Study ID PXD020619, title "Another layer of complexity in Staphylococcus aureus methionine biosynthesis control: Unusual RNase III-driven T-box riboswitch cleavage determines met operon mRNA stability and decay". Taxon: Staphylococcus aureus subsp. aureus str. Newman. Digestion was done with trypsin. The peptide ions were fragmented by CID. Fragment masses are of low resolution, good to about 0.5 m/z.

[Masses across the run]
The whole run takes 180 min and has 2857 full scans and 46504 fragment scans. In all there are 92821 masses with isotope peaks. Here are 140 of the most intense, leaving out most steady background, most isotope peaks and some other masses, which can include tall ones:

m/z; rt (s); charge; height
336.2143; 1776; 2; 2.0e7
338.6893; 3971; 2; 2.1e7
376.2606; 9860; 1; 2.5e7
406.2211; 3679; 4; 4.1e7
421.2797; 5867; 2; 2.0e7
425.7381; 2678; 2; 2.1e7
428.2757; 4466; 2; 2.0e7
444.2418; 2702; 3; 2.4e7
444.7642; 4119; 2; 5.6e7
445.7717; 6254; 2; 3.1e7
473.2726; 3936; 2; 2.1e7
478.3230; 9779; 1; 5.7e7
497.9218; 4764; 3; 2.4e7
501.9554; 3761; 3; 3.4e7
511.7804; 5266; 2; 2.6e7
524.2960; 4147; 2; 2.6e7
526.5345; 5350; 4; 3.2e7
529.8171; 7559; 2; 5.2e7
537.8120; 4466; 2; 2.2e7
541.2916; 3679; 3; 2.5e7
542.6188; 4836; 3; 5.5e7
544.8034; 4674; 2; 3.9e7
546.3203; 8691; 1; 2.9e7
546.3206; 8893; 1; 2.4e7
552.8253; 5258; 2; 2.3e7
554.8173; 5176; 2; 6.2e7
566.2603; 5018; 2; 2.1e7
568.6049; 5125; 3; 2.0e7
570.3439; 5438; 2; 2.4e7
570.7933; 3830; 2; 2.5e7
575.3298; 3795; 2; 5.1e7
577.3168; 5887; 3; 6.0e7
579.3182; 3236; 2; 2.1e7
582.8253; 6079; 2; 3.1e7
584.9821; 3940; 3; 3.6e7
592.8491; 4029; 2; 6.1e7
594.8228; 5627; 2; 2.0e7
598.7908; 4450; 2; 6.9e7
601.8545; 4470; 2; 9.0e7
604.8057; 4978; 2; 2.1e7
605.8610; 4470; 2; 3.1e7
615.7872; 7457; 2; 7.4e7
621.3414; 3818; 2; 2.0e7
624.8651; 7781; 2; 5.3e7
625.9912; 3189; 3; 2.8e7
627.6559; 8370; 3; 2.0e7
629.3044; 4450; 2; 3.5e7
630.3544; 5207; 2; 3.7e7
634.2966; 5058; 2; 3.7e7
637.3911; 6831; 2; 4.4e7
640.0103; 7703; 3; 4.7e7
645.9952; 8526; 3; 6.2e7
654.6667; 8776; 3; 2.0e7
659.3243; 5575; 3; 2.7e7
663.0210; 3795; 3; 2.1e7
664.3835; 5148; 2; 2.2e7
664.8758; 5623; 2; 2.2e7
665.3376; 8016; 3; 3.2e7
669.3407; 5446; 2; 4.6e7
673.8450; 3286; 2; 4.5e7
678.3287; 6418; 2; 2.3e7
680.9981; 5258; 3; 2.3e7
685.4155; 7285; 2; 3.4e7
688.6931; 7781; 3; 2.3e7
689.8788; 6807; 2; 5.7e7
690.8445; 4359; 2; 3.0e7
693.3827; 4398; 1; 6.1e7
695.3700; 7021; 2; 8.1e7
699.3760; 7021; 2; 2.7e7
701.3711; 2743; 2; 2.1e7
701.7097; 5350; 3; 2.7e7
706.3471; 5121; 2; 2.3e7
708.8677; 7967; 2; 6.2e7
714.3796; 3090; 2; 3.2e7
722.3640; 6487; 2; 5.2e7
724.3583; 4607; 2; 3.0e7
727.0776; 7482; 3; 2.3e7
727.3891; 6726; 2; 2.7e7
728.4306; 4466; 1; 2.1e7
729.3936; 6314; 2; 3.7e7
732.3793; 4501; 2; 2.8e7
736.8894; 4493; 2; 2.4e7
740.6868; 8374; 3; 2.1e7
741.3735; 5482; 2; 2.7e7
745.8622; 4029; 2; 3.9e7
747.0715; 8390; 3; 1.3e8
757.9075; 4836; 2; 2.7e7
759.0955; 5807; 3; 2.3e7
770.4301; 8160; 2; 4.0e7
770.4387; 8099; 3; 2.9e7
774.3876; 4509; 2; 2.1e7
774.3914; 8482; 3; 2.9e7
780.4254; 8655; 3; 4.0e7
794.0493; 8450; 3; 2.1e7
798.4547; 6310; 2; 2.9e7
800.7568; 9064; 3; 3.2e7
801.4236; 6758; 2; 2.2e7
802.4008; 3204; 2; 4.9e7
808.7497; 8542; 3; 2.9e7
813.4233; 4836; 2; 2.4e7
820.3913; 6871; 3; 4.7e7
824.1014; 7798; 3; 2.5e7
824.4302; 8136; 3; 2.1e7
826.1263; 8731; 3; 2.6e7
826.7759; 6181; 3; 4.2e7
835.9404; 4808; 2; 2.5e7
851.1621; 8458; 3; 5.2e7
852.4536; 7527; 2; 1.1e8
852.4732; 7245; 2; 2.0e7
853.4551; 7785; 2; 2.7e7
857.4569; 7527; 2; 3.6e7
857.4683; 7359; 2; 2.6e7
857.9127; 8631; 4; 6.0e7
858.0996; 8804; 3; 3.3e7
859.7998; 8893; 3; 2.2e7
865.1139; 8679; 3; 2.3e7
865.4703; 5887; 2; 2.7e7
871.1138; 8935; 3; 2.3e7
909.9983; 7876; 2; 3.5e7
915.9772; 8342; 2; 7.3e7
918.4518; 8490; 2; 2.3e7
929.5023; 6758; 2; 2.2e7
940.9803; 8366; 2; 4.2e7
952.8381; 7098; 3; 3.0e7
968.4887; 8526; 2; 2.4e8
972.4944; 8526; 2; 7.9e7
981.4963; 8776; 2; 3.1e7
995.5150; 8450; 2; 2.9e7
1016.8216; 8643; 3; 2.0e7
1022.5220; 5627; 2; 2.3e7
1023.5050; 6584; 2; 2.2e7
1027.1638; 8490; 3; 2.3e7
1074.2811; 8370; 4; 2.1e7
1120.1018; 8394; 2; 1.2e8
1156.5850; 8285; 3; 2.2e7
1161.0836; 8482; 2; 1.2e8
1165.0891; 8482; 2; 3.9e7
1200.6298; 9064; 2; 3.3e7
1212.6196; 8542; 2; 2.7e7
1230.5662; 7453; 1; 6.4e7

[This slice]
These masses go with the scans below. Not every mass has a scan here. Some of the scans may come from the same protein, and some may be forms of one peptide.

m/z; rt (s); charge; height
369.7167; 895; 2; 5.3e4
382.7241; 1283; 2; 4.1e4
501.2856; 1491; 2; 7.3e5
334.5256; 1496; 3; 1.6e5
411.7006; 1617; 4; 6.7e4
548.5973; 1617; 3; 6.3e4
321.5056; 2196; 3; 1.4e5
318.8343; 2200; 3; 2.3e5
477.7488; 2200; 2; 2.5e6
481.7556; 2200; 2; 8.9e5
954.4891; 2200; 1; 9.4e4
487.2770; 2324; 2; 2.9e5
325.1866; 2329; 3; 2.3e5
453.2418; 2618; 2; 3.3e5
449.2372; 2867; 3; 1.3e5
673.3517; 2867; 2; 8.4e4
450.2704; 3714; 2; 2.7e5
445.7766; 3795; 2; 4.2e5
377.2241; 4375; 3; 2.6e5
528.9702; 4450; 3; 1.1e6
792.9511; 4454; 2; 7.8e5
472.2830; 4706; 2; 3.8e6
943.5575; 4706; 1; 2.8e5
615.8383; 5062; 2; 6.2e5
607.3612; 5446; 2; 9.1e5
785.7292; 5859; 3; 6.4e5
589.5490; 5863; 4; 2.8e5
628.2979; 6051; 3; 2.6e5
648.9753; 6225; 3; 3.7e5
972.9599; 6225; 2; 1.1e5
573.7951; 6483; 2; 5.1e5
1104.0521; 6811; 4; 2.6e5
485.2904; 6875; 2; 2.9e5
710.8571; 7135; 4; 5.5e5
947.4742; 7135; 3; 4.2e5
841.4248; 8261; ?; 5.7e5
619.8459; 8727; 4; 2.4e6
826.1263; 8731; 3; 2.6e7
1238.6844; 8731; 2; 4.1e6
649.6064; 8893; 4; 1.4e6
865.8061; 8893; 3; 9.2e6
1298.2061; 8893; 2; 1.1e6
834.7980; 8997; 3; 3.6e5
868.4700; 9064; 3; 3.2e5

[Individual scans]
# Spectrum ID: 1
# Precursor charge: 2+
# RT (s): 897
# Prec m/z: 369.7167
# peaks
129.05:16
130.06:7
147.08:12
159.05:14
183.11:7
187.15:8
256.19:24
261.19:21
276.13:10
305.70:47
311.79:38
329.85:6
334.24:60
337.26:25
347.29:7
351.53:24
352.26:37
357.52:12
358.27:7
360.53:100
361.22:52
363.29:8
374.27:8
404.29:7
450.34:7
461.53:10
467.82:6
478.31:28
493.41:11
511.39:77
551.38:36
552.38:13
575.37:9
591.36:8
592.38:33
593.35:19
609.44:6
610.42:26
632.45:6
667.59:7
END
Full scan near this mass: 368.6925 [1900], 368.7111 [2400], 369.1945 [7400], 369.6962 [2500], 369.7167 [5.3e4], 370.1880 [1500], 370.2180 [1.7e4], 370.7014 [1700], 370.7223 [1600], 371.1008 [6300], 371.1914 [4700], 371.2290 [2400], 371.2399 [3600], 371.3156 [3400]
Best hit: AGVHLNK
Certainty: very strong
Source protein: Universal stress protein family protein (NWMN_1600, A0A0H3K8R0)
Ions assigned: 129.05 -> b(2); 147.08 -> y(1); 183.11 -> b(4)^2+; 256.19 -> y(4)^2+; 261.19 -> y(2); 305.70 -> y(5)^2+; 334.24 -> y(6)^2+; 337.26 -> a(4); 347.29 -> b(4)-H2O; 360.53 -> parent-H2O^2+; 374.27 -> y(3); 450.34 -> a(5); 478.31 -> b(5); 511.39 -> y(4); 575.37 -> b(6)-NH3; 592.38 -> b(6); 610.42 -> y(5)

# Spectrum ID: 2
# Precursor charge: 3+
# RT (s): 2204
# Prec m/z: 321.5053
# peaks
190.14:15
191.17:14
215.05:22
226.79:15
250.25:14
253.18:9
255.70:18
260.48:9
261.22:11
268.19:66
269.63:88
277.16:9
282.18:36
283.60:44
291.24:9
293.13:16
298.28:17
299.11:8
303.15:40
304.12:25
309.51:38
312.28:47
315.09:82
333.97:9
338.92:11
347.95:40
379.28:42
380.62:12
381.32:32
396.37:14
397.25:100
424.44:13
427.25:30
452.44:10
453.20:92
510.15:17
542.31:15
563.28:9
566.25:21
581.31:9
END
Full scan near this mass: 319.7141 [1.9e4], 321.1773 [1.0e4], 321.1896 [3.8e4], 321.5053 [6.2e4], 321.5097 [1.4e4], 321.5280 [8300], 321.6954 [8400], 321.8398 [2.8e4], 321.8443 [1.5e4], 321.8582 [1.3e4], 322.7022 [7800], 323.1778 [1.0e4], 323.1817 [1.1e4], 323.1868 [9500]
Best hit: DHEALEIK[Label:13C(6)15N(2)]
Certainty: very strong
Source protein: Large ribosomal subunit protein uL10 (rplJ, A6QEJ1)
Ions assigned: 253.18 -> b(2); 255.70 -> y(4)^2+; 268.19 -> y(2); 283.60 -> b(5)^2+; 291.24 -> y(5)^2+; 347.95 -> b(6)^2+; 397.25 -> y(3); 424.44 -> y(7)^2+; 453.20 -> b(4); 566.25 -> b(5); 581.31 -> y(5)

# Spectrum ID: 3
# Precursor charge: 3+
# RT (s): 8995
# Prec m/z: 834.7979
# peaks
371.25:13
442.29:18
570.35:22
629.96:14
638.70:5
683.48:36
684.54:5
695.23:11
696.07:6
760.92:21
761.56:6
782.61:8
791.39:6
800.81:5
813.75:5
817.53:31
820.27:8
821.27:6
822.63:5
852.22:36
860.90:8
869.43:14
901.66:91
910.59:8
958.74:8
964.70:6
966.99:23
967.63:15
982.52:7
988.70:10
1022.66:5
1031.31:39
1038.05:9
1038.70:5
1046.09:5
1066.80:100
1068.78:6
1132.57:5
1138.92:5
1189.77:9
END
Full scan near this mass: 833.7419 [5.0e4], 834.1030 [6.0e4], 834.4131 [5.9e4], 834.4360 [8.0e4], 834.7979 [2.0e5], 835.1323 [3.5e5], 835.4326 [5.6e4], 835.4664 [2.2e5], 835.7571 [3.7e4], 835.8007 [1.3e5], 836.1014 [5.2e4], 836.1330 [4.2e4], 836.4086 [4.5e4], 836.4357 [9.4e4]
Best hit: no confident match

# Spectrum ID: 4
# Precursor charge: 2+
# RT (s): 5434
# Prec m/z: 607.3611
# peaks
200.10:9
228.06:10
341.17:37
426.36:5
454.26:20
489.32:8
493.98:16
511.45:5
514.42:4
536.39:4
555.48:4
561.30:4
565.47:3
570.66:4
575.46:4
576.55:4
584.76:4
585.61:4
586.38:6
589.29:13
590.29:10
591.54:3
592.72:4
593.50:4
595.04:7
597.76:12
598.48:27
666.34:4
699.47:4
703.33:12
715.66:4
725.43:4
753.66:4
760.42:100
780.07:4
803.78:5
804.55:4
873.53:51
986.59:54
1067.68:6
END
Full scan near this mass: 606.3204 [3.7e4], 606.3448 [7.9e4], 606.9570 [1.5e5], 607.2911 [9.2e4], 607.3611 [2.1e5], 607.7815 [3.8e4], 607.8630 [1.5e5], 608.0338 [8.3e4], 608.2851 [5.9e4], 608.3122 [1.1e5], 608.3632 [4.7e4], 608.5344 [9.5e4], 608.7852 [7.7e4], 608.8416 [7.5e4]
Best hit: NILLGVDTQLK
Certainty: very strong
Source protein: Universal stress protein family protein (NWMN_1600, A0A0H3K8R0)
Ions assigned: 200.10 -> a(2); 228.06 -> b(2); 341.17 -> b(3); 426.36 -> a(4); 454.26 -> b(4); 489.32 -> y(4); 493.98 -> y(9)^2+; 511.45 -> b(5); 586.38 -> y(5)-H2O; 593.50 -> b(6)-NH3; 598.48 -> parent-H2O^2+; 703.33 -> y(6); 725.43 -> b(7); 760.42 -> y(7); 873.53 -> y(8); 986.59 -> y(9); 1067.68 -> b(10)

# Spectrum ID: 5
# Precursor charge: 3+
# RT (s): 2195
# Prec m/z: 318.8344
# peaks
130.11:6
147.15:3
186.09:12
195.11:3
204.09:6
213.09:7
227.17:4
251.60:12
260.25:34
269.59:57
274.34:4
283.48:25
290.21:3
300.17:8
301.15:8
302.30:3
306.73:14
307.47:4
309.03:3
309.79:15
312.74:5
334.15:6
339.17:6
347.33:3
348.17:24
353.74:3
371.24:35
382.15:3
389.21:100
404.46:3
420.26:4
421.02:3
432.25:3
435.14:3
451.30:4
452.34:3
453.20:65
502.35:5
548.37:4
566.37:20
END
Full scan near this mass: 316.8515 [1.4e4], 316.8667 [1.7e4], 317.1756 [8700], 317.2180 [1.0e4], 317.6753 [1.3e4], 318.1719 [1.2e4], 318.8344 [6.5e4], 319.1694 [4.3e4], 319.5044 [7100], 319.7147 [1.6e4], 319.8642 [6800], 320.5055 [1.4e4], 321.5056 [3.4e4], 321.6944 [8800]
Relative to scan 2, this peptide measures about 8.01 Da lighter. Shared peaks include scan 2's b(4), b(5), b(5)^2+ and b(6)^2+. Moved by the same mass, divided by the ion's charge: that scan's y(2) to 260.25, y(3) to 389.21, y(4)^2+ to 251.60, y(7)^2+ to 420.26.
Best hit: DHEALEIK
Certainty: very strong
Source protein: Large ribosomal subunit protein uL10 (rplJ, A6QEJ1)
Ions assigned: 130.11 -> y(1)-NH3; 147.15 -> y(1); 227.17 -> b(4)^2+; 251.60 -> y(4)^2+; 260.25 -> y(2); 283.48 -> b(5)^2+; 348.17 -> b(6)^2+; 371.24 -> y(3)-H2O; 382.15 -> b(3); 389.21 -> y(3); 420.26 -> y(7)^2+; 453.20 -> b(4); 502.35 -> y(4); 566.37 -> b(5)

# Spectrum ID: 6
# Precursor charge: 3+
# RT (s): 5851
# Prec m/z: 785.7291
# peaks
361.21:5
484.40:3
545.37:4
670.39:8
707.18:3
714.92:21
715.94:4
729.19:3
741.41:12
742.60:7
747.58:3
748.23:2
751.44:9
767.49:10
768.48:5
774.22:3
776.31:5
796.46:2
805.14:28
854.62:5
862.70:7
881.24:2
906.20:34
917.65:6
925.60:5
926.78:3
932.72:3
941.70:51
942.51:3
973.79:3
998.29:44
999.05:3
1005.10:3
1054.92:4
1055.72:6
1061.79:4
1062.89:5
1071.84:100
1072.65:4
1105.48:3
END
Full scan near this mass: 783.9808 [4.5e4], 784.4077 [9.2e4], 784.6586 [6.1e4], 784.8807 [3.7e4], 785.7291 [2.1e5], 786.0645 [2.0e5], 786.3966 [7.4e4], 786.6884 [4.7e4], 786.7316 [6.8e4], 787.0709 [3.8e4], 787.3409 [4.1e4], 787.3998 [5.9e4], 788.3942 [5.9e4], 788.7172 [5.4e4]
Best hit: NVFLASDPDREGEAIAWHLSK
Certainty: very strong
Source protein: DNA topoisomerase 1 (topA, Q99UM1)
Ions assigned: 361.21 -> b(3); 484.40 -> y(4); 545.37 -> b(5); 670.39 -> y(5); 714.92 -> y(19)^3+; 741.41 -> y(6); 742.60 -> y(6) M+1; 751.44 -> b(14)^2+; 805.14 -> y(14)^2+; 854.62 -> y(7); 862.70 -> y(15)^2+; 906.20 -> y(16)^2+; 925.60 -> y(8); 926.78 -> y(8) M+1; 941.70 -> y(17)^2+; 998.29 -> y(18)^2+; 1005.10 -> b(18)^2+; 1061.79 -> b(19)^2+; 1071.84 -> y(19)^2+

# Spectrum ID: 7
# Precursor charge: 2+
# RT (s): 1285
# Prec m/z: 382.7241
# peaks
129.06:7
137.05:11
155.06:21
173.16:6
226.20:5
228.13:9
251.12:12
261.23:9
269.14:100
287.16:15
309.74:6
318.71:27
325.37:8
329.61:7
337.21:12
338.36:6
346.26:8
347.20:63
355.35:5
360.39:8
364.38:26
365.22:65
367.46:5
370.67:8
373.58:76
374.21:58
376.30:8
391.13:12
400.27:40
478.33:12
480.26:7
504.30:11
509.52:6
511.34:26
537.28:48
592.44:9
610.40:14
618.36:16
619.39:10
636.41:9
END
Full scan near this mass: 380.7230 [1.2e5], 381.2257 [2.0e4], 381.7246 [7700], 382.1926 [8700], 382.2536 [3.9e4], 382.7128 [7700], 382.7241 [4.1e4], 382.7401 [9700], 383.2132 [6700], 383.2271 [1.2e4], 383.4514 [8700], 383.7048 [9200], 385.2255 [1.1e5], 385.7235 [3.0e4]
Best hit: no reliable match

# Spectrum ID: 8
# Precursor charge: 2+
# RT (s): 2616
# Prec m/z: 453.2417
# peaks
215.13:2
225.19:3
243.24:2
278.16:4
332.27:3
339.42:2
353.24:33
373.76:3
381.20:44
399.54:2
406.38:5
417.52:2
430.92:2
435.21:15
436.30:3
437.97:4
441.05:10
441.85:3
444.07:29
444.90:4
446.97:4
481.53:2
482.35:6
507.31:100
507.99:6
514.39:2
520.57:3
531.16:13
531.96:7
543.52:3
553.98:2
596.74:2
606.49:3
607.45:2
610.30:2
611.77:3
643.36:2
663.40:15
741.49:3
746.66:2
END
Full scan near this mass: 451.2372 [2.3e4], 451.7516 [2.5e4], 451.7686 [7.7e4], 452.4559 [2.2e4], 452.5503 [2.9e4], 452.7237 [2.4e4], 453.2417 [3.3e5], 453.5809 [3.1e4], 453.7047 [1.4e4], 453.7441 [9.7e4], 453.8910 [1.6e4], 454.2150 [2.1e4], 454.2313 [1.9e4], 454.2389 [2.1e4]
Best hit: ELGVTQMK
Certainty: very strong
Source protein: Alkylhydroperoxidase AhpD family protein (NWMN_2371, A0A0H3KIR5)
Ions assigned: 215.13 -> a(2); 225.19 -> b(2)-H2O; 243.24 -> b(2); 278.16 -> y(2); 332.27 -> y(6)^2+; 381.20 -> b(4)-H2O; 406.38 -> y(3); 444.07 -> parent-H2O^2+; 482.35 -> b(5)-H2O; 507.31 -> y(4); 606.49 -> y(5); 610.30 -> b(6)-H2O; 663.40 -> y(6); 741.49 -> b(7)-H2O

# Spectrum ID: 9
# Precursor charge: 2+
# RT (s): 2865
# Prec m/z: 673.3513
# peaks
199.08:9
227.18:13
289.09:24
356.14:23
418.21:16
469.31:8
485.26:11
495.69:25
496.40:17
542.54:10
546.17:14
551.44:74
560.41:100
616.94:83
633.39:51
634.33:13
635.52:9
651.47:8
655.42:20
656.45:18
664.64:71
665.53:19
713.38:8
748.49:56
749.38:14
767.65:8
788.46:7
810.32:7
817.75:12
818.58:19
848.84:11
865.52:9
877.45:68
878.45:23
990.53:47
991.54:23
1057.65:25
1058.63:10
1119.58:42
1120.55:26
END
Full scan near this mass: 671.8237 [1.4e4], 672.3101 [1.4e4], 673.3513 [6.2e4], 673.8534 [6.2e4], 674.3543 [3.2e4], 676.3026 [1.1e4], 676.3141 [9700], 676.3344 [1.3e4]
Best hit: ILELEDSKENR
Certainty: very strong
Source protein: DNA topoisomerase 1 (topA, Q99UM1)
Ions assigned: 199.08 -> a(2); 227.18 -> b(2); 289.09 -> y(2); 356.14 -> b(3); 418.21 -> y(3); 469.31 -> b(4); 495.69 -> y(8)^2+; 551.44 -> y(9)-H2O^2+; 560.41 -> y(9)^2+; 616.94 -> y(10)^2+; 633.39 -> y(5); 634.33 -> y(5) M+1; 664.64 -> parent-H2O^2+; 713.38 -> b(6); 748.49 -> y(6); 749.38 -> y(6) M+1; 877.45 -> y(7); 878.45 -> y(7) M+1; 990.53 -> y(8); 991.54 -> y(8) M+1; 1057.65 -> b(9); 1058.63 -> b(9) M+1; 1119.58 -> y(9); 1120.55 -> y(9) M+1

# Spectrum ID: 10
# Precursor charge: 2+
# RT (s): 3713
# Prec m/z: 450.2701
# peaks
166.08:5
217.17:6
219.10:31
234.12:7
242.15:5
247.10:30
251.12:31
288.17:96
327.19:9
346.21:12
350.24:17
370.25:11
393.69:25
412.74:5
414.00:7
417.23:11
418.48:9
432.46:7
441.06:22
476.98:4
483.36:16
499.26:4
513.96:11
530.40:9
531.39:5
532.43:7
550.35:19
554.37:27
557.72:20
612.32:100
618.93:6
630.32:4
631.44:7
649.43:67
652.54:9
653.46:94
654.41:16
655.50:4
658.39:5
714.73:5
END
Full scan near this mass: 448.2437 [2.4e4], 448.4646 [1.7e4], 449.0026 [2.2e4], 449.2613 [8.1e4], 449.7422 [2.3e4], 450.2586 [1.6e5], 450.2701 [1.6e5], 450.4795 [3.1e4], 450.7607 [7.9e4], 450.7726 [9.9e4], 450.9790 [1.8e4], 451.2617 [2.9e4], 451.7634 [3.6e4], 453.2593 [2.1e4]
Best hit: IQQELIR
Certainty: weak
Source protein: UPF0754 membrane protein NWMN_1738 (NWMN_1738, A6QI28) (or a close relative), if the peptide is right
Ions assigned: 242.15 -> b(2); 288.17 -> y(2); 370.25 -> b(3); 393.69 -> y(6)^2+; 499.26 -> b(4); 530.40 -> y(4); 612.32 -> b(5); 658.39 -> y(5)

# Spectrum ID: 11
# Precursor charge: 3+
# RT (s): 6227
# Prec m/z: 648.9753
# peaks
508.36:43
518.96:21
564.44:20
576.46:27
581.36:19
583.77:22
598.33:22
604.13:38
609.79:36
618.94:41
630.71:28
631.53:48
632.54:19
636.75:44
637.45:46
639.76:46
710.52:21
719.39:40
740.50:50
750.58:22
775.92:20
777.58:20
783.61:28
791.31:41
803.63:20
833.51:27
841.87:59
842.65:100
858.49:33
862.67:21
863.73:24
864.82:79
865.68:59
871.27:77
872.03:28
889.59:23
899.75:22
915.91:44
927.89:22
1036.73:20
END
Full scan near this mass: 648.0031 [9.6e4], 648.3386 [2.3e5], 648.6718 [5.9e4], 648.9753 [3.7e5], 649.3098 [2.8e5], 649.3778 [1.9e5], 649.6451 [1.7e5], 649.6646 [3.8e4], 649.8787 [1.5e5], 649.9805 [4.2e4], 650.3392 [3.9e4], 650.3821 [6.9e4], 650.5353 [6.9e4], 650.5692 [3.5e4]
Best hit: NFKPEEYWTIEGEFR
Certainty: strong
Source protein: DNA topoisomerase 1 (topA, Q99UM1)
Ions assigned: 508.36 -> y(4); 598.33 -> b(9)^2+ or b(5)-H2O; 637.45 -> y(5); 710.52 -> b(11)-H2O^2+; 719.39 -> b(11)^2+; 750.58 -> y(6); 833.51 -> y(13)-H2O^2+ or y(7)-H2O; 842.65 -> y(13)^2+; 915.91 -> y(14)^2+

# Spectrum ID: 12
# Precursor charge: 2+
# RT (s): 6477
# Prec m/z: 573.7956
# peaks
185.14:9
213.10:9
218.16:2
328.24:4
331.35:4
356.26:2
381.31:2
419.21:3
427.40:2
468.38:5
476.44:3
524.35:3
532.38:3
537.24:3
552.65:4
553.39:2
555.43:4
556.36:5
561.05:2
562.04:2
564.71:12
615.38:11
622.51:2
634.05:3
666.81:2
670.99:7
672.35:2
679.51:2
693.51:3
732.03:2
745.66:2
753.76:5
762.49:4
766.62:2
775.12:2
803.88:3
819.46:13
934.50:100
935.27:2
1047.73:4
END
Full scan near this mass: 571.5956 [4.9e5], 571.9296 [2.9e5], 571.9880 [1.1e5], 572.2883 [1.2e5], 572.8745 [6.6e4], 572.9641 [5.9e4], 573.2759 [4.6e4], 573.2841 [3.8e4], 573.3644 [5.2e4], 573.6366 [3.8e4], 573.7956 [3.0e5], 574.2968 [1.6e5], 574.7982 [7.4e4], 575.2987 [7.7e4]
Best hit: VIDGFFSSFK
Certainty: very strong
Source protein: DNA topoisomerase 1 (topA, Q99UM1)
Ions assigned: 185.14 -> a(2); 213.10 -> b(2); 328.24 -> b(3); 381.31 -> y(3); 468.38 -> y(4); 524.35 -> y(9)^2+; 532.38 -> b(5); 564.71 -> parent-H2O^2+; 615.38 -> y(5); 679.51 -> b(6); 762.49 -> y(6); 819.46 -> y(7); 934.50 -> y(8)

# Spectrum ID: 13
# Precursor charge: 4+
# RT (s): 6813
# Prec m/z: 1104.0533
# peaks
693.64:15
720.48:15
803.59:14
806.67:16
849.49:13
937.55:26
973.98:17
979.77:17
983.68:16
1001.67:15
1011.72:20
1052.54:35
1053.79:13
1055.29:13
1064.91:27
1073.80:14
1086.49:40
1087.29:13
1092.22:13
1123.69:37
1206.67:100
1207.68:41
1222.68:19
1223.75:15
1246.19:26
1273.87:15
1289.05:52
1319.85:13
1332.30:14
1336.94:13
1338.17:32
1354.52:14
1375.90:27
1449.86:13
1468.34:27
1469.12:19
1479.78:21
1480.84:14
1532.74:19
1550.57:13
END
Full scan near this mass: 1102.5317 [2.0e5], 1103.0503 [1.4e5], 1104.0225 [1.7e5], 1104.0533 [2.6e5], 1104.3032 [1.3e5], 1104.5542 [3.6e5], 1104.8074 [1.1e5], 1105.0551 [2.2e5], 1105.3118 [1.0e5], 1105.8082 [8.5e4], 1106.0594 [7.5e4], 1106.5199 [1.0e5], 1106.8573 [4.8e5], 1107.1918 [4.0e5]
Best hit: KLQLENEKLPQLQQQAQQSTNQMDIQQVADMQQFIDR
Certainty: strong
Source protein: a variant or close relative of TelA-like protein SAV1406 (SAV1406, P60107)
Ions assigned: 937.55 -> y(7); 983.68 -> b(8); 1052.54 -> y(8); 1064.91 -> b(18)-H2O^2+ or b(27)^3+; 1073.80 -> b(18)^2+; 1123.69 -> y(9); 1222.68 -> y(10); 1223.75 -> y(10) M+1; 1246.19 -> b(32)^3+; 1289.05 -> b(22)^2+ or b(33)^3+; 1354.52 -> b(23)^2+; 1468.34 -> b(25)^2+; 1532.74 -> b(26)^2+

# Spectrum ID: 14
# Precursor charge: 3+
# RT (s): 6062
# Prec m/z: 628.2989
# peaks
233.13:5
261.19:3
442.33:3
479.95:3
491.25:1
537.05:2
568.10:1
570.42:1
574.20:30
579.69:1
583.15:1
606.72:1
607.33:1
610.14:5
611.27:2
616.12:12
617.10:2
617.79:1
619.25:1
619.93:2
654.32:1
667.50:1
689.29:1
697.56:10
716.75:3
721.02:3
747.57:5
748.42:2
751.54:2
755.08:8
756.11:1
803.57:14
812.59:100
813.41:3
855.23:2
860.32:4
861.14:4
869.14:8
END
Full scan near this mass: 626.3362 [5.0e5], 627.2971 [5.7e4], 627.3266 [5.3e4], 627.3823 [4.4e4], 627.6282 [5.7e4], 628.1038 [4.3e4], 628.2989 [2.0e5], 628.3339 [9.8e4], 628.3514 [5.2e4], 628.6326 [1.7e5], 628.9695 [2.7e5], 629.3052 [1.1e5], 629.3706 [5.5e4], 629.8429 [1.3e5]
Best hit: YPEC[Carbamidomethyl]DFISWDKPIGR
Certainty: very strong
Source protein: DNA topoisomerase 1 (topA, Q99UM1)
Ions assigned: 233.13 -> a(2); 261.19 -> b(2); 442.33 -> y(4); 479.95 -> y(8)^2+; 574.20 -> y(14)^3+; 610.14 -> y(10)^2+; 747.57 -> y(12)^2+; 855.23 -> b(14)^2+; 860.32 -> y(14)^2+

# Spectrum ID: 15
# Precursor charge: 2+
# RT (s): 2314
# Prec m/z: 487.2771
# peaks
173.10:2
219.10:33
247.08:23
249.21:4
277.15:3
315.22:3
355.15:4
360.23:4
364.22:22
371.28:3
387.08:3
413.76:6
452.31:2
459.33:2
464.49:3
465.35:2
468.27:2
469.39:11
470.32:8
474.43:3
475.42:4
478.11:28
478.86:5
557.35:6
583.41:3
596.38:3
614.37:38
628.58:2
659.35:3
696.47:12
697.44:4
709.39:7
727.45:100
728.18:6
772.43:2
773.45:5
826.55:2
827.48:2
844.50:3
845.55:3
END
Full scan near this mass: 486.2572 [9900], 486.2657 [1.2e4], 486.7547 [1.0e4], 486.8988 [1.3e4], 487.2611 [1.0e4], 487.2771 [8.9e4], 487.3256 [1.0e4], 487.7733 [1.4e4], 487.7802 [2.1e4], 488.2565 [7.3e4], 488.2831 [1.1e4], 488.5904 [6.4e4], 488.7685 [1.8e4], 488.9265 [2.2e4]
Best hit: FVLGSVSHK
Certainty: very strong
Source protein: Universal stress protein family protein (NWMN_1600, A0A0H3K8R0)
Ions assigned: 219.10 -> a(2); 247.08 -> b(2); 360.23 -> b(3); 364.22 -> y(7)^2+; 371.28 -> y(3); 413.76 -> y(8)^2+; 452.31 -> y(4)-H2O; 478.11 -> parent-H2O^2+; 557.35 -> y(5); 596.38 -> y(6)-H2O; 614.37 -> y(6); 709.39 -> y(7)-H2O; 727.45 -> y(7); 826.55 -> y(8); 827.48 -> b(8)

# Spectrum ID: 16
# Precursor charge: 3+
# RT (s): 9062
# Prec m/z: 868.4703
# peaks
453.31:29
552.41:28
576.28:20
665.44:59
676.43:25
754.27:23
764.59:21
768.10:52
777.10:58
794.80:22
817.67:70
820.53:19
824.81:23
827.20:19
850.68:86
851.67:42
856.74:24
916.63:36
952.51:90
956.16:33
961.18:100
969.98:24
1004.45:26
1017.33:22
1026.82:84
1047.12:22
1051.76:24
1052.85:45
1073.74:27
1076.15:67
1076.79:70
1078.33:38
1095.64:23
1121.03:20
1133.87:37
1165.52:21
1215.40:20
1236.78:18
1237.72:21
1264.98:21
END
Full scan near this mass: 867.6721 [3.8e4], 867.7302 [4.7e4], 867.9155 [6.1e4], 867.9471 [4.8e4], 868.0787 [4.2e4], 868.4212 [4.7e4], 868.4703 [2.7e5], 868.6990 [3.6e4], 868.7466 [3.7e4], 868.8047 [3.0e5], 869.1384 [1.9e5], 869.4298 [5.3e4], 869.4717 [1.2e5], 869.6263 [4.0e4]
Best hit: [Delta:H(2)C(2)]-KQLVDEIAEVLSNSVSTVIVDYR
Certainty: weak
Source protein: Large ribosomal subunit protein uL10 (rplJ, A6QEJ1), if the peptide is right
Ions assigned: 453.31 -> y(3); 552.41 -> y(4); 576.28 -> b(10)^2+; 665.44 -> y(5); 676.43 -> b(12)^2+; 764.59 -> y(6); 817.67 -> b(15)-H2O^2+; 952.51 -> y(8); 961.18 -> b(18)-H2O^2+; 969.98 -> b(18)^2+; 1026.82 -> b(19)^2+; 1051.76 -> y(9); 1052.85 -> b(9); 1076.15 -> b(20)^2+; 1095.64 -> y(20)-H2O^2+; 1133.87 -> b(21)^2+; 1215.40 -> b(22)^2+; 1264.98 -> b(11)

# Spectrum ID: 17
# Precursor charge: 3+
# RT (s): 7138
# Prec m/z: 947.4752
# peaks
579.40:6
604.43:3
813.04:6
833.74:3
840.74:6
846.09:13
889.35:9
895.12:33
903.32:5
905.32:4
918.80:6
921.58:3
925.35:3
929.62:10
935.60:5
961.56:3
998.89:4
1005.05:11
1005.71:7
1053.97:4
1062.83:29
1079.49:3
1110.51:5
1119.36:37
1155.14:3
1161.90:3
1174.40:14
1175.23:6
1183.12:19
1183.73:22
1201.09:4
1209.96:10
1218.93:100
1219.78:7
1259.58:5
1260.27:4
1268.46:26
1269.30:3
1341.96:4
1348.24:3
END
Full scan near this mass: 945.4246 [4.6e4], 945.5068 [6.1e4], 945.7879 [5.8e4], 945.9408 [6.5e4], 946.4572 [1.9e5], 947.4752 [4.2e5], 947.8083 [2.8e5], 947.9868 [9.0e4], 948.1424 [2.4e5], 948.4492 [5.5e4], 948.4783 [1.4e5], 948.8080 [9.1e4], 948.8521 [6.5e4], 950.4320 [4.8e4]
Best hit: SAFVAQLDSLESLSRDEIANDRFEK
Certainty: very strong
Source protein: Acetyl-coenzyme A carboxylase carboxyl transferase subunit alpha (accA, A6QHN4)
Ions assigned: 579.40 -> y(4); 604.43 -> b(6); 846.09 -> y(22)^3+; 895.12 -> y(23)^3+; 961.56 -> y(16)^2+; 1005.05 -> y(17)^2+; 1062.83 -> y(18)^2+; 1119.36 -> y(19)^2+; 1174.40 -> y(20)-H2O^2+ or y(20)-NH3^2+; 1183.12 -> y(20)^2+; 1209.96 -> b(22)^2+ or y(21)-H2O^2+; 1218.93 -> y(21)^2+; 1268.46 -> y(22)^2+; 1341.96 -> y(23)^2+

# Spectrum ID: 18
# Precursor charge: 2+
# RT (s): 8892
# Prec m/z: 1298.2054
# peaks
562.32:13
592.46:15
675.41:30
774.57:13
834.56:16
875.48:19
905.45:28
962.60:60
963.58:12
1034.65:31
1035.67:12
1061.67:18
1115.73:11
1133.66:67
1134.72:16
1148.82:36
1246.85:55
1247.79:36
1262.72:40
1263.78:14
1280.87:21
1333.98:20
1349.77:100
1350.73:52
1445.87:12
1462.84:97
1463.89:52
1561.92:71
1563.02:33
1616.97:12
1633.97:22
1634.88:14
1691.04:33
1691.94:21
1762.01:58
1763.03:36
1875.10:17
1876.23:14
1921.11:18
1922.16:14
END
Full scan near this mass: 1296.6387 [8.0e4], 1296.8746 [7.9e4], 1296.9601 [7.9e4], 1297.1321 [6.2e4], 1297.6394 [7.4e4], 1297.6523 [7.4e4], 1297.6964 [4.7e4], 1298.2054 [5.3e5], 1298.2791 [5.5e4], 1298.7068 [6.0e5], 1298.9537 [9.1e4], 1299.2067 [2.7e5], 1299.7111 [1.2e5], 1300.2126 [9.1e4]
Best hit: K[Label:13C(6)15N(2)]QLVDEIAEVLSNSVSTVIVDYR[Label:13C(6)15N(4)]
Certainty: very strong
Source protein: Large ribosomal subunit protein uL10 (rplJ, A6QEJ1)
Ions assigned: 562.32 -> y(4); 592.46 -> b(5); 675.41 -> y(5); 774.57 -> y(6); 834.56 -> b(7); 875.48 -> y(7); 905.45 -> b(8); 962.60 -> y(8); 963.58 -> y(8) M+1; 1034.65 -> b(9); 1035.67 -> b(9) M+1; 1061.67 -> y(9); 1115.73 -> b(10)-H2O; 1133.66 -> b(10); 1134.72 -> b(10) M+1; 1148.82 -> y(10); 1246.85 -> b(11); 1247.79 -> b(11) M+1; 1262.72 -> y(11); 1263.78 -> y(11) M+1; 1333.98 -> b(12); 1349.77 -> y(12); 1350.73 -> y(12) M+1; 1445.87 -> y(13)-NH3; 1462.84 -> y(13); 1463.89 -> y(13) M+1; 1561.92 -> y(14); 1563.02 -> y(14) M+1; 1616.97 -> b(15)-NH3; 1633.97 -> b(15); 1634.88 -> b(15) M+1; 1691.04 -> y(15); 1691.94 -> y(15) M+1; 1762.01 -> y(16); 1763.03 -> y(16) M+1; 1875.10 -> y(17); 1876.23 -> y(17) M+1; 1921.11 -> b(18); 1922.16 -> b(18) M+1

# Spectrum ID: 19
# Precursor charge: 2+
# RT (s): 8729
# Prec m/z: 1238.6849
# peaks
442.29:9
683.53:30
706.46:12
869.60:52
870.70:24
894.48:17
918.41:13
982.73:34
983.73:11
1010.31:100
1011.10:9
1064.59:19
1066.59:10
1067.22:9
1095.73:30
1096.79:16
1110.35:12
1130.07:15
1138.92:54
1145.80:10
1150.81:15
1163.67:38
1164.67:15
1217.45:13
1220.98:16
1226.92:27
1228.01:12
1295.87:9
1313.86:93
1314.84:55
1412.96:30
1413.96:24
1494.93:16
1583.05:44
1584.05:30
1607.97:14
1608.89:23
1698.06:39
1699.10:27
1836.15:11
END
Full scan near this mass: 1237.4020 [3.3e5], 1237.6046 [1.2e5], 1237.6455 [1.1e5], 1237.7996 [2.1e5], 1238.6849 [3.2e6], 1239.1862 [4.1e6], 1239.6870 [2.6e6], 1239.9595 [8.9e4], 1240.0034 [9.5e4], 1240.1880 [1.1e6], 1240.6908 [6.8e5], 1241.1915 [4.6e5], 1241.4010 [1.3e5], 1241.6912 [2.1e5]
Best hit: TVGSLPSHDGLVSMLLSVLQAPVR
Certainty: very strong
Source protein: Large ribosomal subunit protein uL10 (rplJ, A6QEJ1)
Ions assigned: 442.29 -> y(4); 683.53 -> y(6); 869.60 -> y(8); 870.70 -> y(8) M+1; 894.48 -> b(9); 918.41 -> y(17)^2+; 982.73 -> y(9); 983.73 -> y(9) M+1; 1010.31 -> y(19)^2+; 1064.59 -> b(11); 1066.59 -> y(20)^2+; 1095.73 -> y(10); 1096.79 -> y(10) M+1; 1110.35 -> y(21)^2+; 1138.92 -> y(22)^2+; 1145.80 -> b(12)-H2O; 1163.67 -> b(12); 1164.67 -> b(12) M+1; 1226.92 -> y(11); 1228.01 -> y(11) M+1; 1295.87 -> y(12)-H2O; 1313.86 -> y(12); 1314.84 -> y(12) M+1; 1412.96 -> y(13); 1413.96 -> y(13) M+1; 1494.93 -> b(15); 1583.05 -> y(15); 1584.05 -> y(15) M+1; 1607.97 -> b(16); 1698.06 -> y(16); 1699.10 -> y(16) M+1

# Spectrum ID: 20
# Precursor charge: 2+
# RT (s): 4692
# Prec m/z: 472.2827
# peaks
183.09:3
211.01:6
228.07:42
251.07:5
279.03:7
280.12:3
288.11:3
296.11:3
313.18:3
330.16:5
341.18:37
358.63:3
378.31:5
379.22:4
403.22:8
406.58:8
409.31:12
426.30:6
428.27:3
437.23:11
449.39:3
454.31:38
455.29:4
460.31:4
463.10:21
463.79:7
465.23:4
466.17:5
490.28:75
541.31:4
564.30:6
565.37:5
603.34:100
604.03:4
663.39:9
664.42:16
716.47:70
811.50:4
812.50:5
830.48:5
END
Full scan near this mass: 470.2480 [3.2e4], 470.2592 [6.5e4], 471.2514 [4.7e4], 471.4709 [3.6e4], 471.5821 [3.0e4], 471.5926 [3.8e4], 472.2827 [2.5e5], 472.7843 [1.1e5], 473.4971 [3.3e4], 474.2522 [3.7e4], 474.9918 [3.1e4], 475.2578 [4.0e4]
Best hit: LNIISDRL
Certainty: very strong
Source protein: Alkylhydroperoxidase AhpD family protein (NWMN_2371, A0A0H3KIR5)
Ions assigned: 228.07 -> b(2); 288.11 -> y(2); 313.18 -> a(3); 341.18 -> b(3); 403.22 -> y(3); 426.30 -> a(4); 437.23 -> b(4)-NH3; 454.31 -> b(4); 455.29 -> b(4) M+1; 463.10 -> parent-H2O^2+; 490.28 -> y(4); 541.31 -> b(5); 603.34 -> y(5); 716.47 -> y(6); 830.48 -> y(7)

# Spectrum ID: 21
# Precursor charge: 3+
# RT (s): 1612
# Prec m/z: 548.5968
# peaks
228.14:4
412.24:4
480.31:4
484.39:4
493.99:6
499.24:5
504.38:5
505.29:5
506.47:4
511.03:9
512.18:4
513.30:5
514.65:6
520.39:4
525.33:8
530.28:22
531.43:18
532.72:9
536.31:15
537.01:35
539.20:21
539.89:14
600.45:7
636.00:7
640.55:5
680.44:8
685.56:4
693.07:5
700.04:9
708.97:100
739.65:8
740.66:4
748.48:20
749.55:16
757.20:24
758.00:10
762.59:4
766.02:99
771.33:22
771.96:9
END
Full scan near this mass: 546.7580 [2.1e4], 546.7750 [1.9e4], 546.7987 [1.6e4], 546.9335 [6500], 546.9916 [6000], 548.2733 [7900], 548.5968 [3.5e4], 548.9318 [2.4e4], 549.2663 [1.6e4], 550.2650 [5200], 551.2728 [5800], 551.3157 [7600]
Best hit: INGC[Carbamidomethyl]HYC[Carbamidomethyl]VDIHKK
Certainty: very strong
Source protein: Alkylhydroperoxidase AhpD family protein (NWMN_2371, A0A0H3KIR5)
Ions assigned: 228.14 -> b(2); 412.24 -> y(3); 511.03 -> y(12)^3+; 525.33 -> y(4); 600.45 -> y(9)^2+; 640.55 -> y(5); 680.44 -> y(10)^2+; 685.56 -> b(11)^2+; 700.04 -> y(11)-H2O^2+; 708.97 -> y(11)^2+; 766.02 -> y(12)^2+

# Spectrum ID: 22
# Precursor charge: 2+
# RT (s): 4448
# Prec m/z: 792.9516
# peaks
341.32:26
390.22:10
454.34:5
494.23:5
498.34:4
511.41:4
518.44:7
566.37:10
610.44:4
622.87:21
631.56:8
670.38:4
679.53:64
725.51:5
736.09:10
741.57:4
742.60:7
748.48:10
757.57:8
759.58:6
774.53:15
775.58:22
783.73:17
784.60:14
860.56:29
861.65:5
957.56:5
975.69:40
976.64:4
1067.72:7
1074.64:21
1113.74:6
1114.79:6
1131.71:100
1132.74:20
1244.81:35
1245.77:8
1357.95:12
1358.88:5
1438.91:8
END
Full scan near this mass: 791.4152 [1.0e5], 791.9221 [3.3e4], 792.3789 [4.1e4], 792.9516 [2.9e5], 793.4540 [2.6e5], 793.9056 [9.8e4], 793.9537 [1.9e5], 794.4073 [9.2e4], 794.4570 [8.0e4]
Relative to scan 4, this peptide measures about 371.18 Da heavier. The peaks in common include scan 4's b(3), b(4), b(5), b(7) and b(10). Shifted by that mass: scan 4's y(4) to 860.56 (y(7) here), y(6) to 1074.64 (y(9) here), y(7) to 1131.71 (y(10) here), y(8) to 1244.81 (y(11) here), y(9) to 1357.95 (y(12) here).
Best hit: NILLGVDTQLKNEK
Certainty: very strong
Source protein: Universal stress protein family protein (NWMN_1600, A0A0H3K8R0)
Ions assigned: 341.32 -> b(3); 390.22 -> y(3); 454.34 -> b(4); 511.41 -> b(5); 518.44 -> y(4); 566.37 -> y(10)^2+; 610.44 -> b(6); 622.87 -> y(11)^2+; 631.56 -> y(5); 679.53 -> y(12)^2+; 725.51 -> b(7); 736.09 -> y(13)^2+; 741.57 -> y(6)-H2O; 742.60 -> y(6)-NH3; 759.58 -> y(6); 860.56 -> y(7); 861.65 -> y(7) M+1; 957.56 -> y(8)-H2O; 975.69 -> y(8); 976.64 -> y(8) M+1; 1067.72 -> b(10); 1074.64 -> y(9); 1113.74 -> y(10)-H2O; 1114.79 -> y(10)-NH3; 1131.71 -> y(10); 1132.74 -> y(10) M+1; 1244.81 -> y(11); 1245.77 -> y(11) M+1; 1357.95 -> y(12); 1358.88 -> y(12) M+1; 1438.91 -> b(13)

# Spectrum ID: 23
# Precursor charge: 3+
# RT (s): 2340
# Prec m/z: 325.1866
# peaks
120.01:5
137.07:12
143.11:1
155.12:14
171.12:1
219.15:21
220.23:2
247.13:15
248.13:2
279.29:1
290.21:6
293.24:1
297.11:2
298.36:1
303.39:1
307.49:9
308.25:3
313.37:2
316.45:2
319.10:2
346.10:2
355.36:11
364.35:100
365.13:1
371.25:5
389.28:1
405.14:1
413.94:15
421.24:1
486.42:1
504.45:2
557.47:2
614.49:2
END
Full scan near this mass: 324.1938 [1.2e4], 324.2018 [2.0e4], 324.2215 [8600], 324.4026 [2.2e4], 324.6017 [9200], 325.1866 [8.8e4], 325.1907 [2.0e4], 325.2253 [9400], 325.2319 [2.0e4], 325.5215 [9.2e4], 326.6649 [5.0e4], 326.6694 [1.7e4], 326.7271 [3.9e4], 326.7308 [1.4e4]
The same neutral mass as scan 15, in a different charge state and at about the same time. The peaks in common include that scan's y(3), y(5), y(6), y(7)^2+ and y(8)^2+.
Best hit: FVLGSVSHK
Certainty: very strong
Source protein: Universal stress protein family protein (NWMN_1600, A0A0H3K8R0)
Ions assigned: 219.15 -> a(2); 355.36 -> y(7)-H2O^2+; 364.35 -> y(7)^2+; 371.25 -> y(3); 413.94 -> y(8)^2+; 504.45 -> b(5); 557.47 -> y(5); 614.49 -> y(6)

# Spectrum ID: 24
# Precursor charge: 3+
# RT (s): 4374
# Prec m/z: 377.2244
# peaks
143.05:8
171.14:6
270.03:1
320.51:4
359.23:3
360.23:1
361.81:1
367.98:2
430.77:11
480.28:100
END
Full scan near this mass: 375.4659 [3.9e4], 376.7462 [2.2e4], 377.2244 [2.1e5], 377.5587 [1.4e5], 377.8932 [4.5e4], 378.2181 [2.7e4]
Best hit: GIVDLDTLKR
Certainty: weak
Source protein: TelA-like protein SAV1406 (SAV1406, P60107), if the peptide is right
Ions assigned: 143.05 -> a(2); 171.14 -> b(2); 320.51 -> y(8)^3+; 430.77 -> y(7)^2+; 480.28 -> y(8)^2+

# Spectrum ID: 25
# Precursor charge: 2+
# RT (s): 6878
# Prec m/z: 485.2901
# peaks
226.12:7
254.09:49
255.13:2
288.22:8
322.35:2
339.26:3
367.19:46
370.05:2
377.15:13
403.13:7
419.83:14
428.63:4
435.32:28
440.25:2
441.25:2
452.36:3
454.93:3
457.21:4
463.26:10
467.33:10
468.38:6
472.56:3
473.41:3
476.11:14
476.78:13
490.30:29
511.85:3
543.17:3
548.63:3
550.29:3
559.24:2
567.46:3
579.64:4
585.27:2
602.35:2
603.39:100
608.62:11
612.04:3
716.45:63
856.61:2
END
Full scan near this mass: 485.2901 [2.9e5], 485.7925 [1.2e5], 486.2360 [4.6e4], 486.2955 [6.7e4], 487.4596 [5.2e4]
Best hit: no confident match

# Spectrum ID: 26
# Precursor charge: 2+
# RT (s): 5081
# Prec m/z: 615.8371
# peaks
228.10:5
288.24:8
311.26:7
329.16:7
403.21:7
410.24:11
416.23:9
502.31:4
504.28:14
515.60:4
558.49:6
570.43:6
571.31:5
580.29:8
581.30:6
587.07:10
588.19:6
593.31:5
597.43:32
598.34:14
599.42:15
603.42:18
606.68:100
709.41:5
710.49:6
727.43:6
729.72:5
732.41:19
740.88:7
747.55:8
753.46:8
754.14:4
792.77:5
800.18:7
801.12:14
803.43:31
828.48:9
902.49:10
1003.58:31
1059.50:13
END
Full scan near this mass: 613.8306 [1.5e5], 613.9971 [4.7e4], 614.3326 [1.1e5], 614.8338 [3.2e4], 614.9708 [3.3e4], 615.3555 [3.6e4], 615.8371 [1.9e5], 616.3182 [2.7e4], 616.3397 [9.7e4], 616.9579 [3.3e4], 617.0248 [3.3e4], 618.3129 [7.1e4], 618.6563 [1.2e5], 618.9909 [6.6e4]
Best hit: [Carbamidomethyl]-GLTVAEVTDLR
Certainty: moderate
Source protein: Large ribosomal subunit protein uL10 (rplJ, A6QEJ1), if the peptide is right
Ions assigned: 228.10 -> b(2); 288.24 -> y(2); 311.26 -> b(3)-H2O; 329.16 -> b(3); 403.21 -> y(3); 410.24 -> b(4)-H2O; 502.31 -> y(9)^2+; 504.28 -> y(4); 603.42 -> y(5); 606.68 -> parent-H2O^2+; 709.41 -> b(7)-H2O; 727.43 -> b(7); 732.41 -> y(6); 803.43 -> y(7); 828.48 -> b(8); 902.49 -> y(8); 1003.58 -> y(9)

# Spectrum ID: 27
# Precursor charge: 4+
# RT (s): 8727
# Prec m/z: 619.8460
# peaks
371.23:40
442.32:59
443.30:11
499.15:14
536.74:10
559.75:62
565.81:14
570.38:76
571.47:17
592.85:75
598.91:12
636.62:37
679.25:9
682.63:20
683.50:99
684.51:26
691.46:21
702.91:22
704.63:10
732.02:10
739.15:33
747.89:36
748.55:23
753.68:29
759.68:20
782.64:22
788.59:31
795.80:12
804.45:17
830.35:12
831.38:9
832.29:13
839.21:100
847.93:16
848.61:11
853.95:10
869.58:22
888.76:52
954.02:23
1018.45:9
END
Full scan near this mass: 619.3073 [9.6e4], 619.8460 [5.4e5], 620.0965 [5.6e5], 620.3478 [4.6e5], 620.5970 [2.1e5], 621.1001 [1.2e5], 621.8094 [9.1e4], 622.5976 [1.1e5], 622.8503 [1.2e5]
The same neutral mass as scan 19, at another charge and at about the same time. The peaks in common include that scan's y(4), y(6) and y(8).
Best hit: TVGSLPSHDGLVSMLLSVLQAPVR
Certainty: strong
Source protein: Large ribosomal subunit protein uL10 (rplJ, A6QEJ1)
Ions assigned: 371.23 -> y(3); 442.32 -> y(4); 443.30 -> y(4) M+1; 570.38 -> y(5); 571.47 -> y(5) M+1; 682.63 -> b(14)-H2O^2+; 683.50 -> y(6); 684.51 -> y(6) M+1; 691.46 -> b(14)^2+; 739.15 -> b(15)-H2O^2+; 747.89 -> b(15)^2+; 759.68 -> y(22)^3+; 782.64 -> y(7); 804.45 -> b(16)^2+; 839.21 -> b(17)-H2O^2+; 847.93 -> b(17)^2+; 869.58 -> y(8); 888.76 -> b(18)-H2O^2+; 954.02 -> b(19)^2+

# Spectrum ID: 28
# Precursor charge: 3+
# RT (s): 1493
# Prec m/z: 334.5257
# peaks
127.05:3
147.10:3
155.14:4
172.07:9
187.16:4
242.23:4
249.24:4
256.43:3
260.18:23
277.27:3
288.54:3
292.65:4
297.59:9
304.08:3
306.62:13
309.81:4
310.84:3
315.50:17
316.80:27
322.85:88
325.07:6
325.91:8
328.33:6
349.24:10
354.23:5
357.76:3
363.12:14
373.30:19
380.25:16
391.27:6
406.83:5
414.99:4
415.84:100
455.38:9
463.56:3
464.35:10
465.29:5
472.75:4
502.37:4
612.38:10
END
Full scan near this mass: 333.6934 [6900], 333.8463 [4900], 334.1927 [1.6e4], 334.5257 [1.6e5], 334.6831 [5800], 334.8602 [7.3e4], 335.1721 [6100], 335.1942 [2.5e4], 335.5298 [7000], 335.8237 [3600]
Best hit: GNAKEELLK
Certainty: very strong
Source protein: Universal stress protein family protein (NWMN_1600, A0A0H3K8R0)
Ions assigned: 147.10 -> y(1); 172.07 -> b(2); 260.18 -> y(2); 315.50 -> b(6)^2+ or y(8)^3+; 373.30 -> y(3); 380.25 -> y(6)^2+; 415.84 -> y(7)^2+; 472.75 -> y(8)^2+; 502.37 -> y(4)

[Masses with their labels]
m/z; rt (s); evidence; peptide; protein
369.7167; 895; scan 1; AGVHLNK; Universal stress protein family protein (A0A0H3K8R0)
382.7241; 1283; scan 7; unknown; -
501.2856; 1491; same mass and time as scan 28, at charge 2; GNAKEELLK; Universal stress protein family protein (A0A0H3K8R0)
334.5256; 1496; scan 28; GNAKEELLK; Universal stress protein family protein (A0A0H3K8R0)
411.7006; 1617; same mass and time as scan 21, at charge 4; INGC[Carbamidomethyl]HYC[Carbamidomethyl]VDIHKK; Alkylhydroperoxidase AhpD family protein (A0A0H3KIR5)
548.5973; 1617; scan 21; INGC[Carbamidomethyl]HYC[Carbamidomethyl]VDIHKK; Alkylhydroperoxidase AhpD family protein (A0A0H3KIR5)
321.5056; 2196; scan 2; DHEALEIK[Label:13C(6)15N(2)]; rplJ
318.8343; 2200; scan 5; DHEALEIK; rplJ
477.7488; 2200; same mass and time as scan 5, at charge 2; DHEALEIK; rplJ
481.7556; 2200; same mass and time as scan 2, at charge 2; DHEALEIK[Label:13C(6)15N(2)]; rplJ
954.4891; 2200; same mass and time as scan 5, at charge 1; DHEALEIK; rplJ
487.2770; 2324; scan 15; FVLGSVSHK; Universal stress protein family protein (A0A0H3K8R0)
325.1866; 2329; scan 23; FVLGSVSHK; Universal stress protein family protein (A0A0H3K8R0)
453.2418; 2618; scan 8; ELGVTQMK; Alkylhydroperoxidase AhpD family protein (A0A0H3KIR5)
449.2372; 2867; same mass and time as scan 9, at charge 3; ILELEDSKENR; topA
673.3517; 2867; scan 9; ILELEDSKENR; topA
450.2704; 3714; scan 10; IQQELIR (uncertain); NWMN_1738 (or a close relative), if the peptide is right
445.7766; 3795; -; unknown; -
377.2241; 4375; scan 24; GIVDLDTLKR (uncertain); SAV1406, if the peptide is right
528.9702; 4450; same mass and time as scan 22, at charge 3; NILLGVDTQLKNEK; Universal stress protein family protein (A0A0H3K8R0)
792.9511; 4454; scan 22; NILLGVDTQLKNEK; Universal stress protein family protein (A0A0H3K8R0)
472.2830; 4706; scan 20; LNIISDRL; Alkylhydroperoxidase AhpD family protein (A0A0H3KIR5)
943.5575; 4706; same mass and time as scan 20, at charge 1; LNIISDRL; Alkylhydroperoxidase AhpD family protein (A0A0H3KIR5)
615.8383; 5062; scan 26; [Carbamidomethyl]-GLTVAEVTDLR (uncertain); rplJ, if the peptide is right
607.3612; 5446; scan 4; NILLGVDTQLK; Universal stress protein family protein (A0A0H3K8R0)
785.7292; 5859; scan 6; NVFLASDPDREGEAIAWHLSK; topA
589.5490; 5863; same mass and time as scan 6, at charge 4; NVFLASDPDREGEAIAWHLSK; topA
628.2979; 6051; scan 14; YPEC[Carbamidomethyl]DFISWDKPIGR; topA
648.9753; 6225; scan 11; NFKPEEYWTIEGEFR; topA
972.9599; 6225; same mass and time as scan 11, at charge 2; NFKPEEYWTIEGEFR; topA
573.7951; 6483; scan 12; VIDGFFSSFK; topA
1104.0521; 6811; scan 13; KLQLENEKLPQLQQQAQQSTNQMDIQQVADMQQFIDR; a variant or close relative of SAV1406
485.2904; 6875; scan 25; unknown; -
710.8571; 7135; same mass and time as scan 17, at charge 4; SAFVAQLDSLESLSRDEIANDRFEK; accA
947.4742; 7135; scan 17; SAFVAQLDSLESLSRDEIANDRFEK; accA
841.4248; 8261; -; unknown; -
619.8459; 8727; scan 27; TVGSLPSHDGLVSMLLSVLQAPVR; rplJ
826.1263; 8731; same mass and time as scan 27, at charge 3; TVGSLPSHDGLVSMLLSVLQAPVR; rplJ
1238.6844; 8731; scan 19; TVGSLPSHDGLVSMLLSVLQAPVR; rplJ
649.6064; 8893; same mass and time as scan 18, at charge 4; K[Label:13C(6)15N(2)]QLVDEIAEVLSNSVSTVIVDYR[Label:13C(6)15N(4)]; rplJ
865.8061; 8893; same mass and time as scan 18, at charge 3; K[Label:13C(6)15N(2)]QLVDEIAEVLSNSVSTVIVDYR[Label:13C(6)15N(4)]; rplJ
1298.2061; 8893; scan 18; K[Label:13C(6)15N(2)]QLVDEIAEVLSNSVSTVIVDYR[Label:13C(6)15N(4)]; rplJ
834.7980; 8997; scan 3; unknown; -
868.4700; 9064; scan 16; [Delta:H(2)C(2)]-KQLVDEIAEVLSNSVSTVIVDYR (uncertain); rplJ, if the peptide is right

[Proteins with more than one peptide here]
- Scans 1, 4, 15, 22, 23 and 28: 5 peptides of Universal stress protein family protein (NWMN_1600, A0A0H3K8R0). These scans cover residues 4-17, 49-55, 85-93 and 116-124 of its 137 residues.
- Scans 2, 5, 18, 19 and 27: 3 peptides of Large ribosomal subunit protein uL10 (rplJ, A6QEJ1). These scans cover residues 9-31, 102-109 and 125-148 of its 166 residues. Scans 16 and 26 may belong here too.
- Scans 6, 9, 11, 12 and 14: 5 peptides of DNA topoisomerase 1 (topA, Q99UM1). These scans cover residues 76-107, 184-198, 544-553 and 642-656 of its 689 residues.
- Scans 8, 20 and 21: 3 peptides of Alkylhydroperoxidase AhpD family protein (NWMN_2371, A0A0H3KIR5). These scans cover residues 43-55, 59-66 and 133-140 of its 140 residues.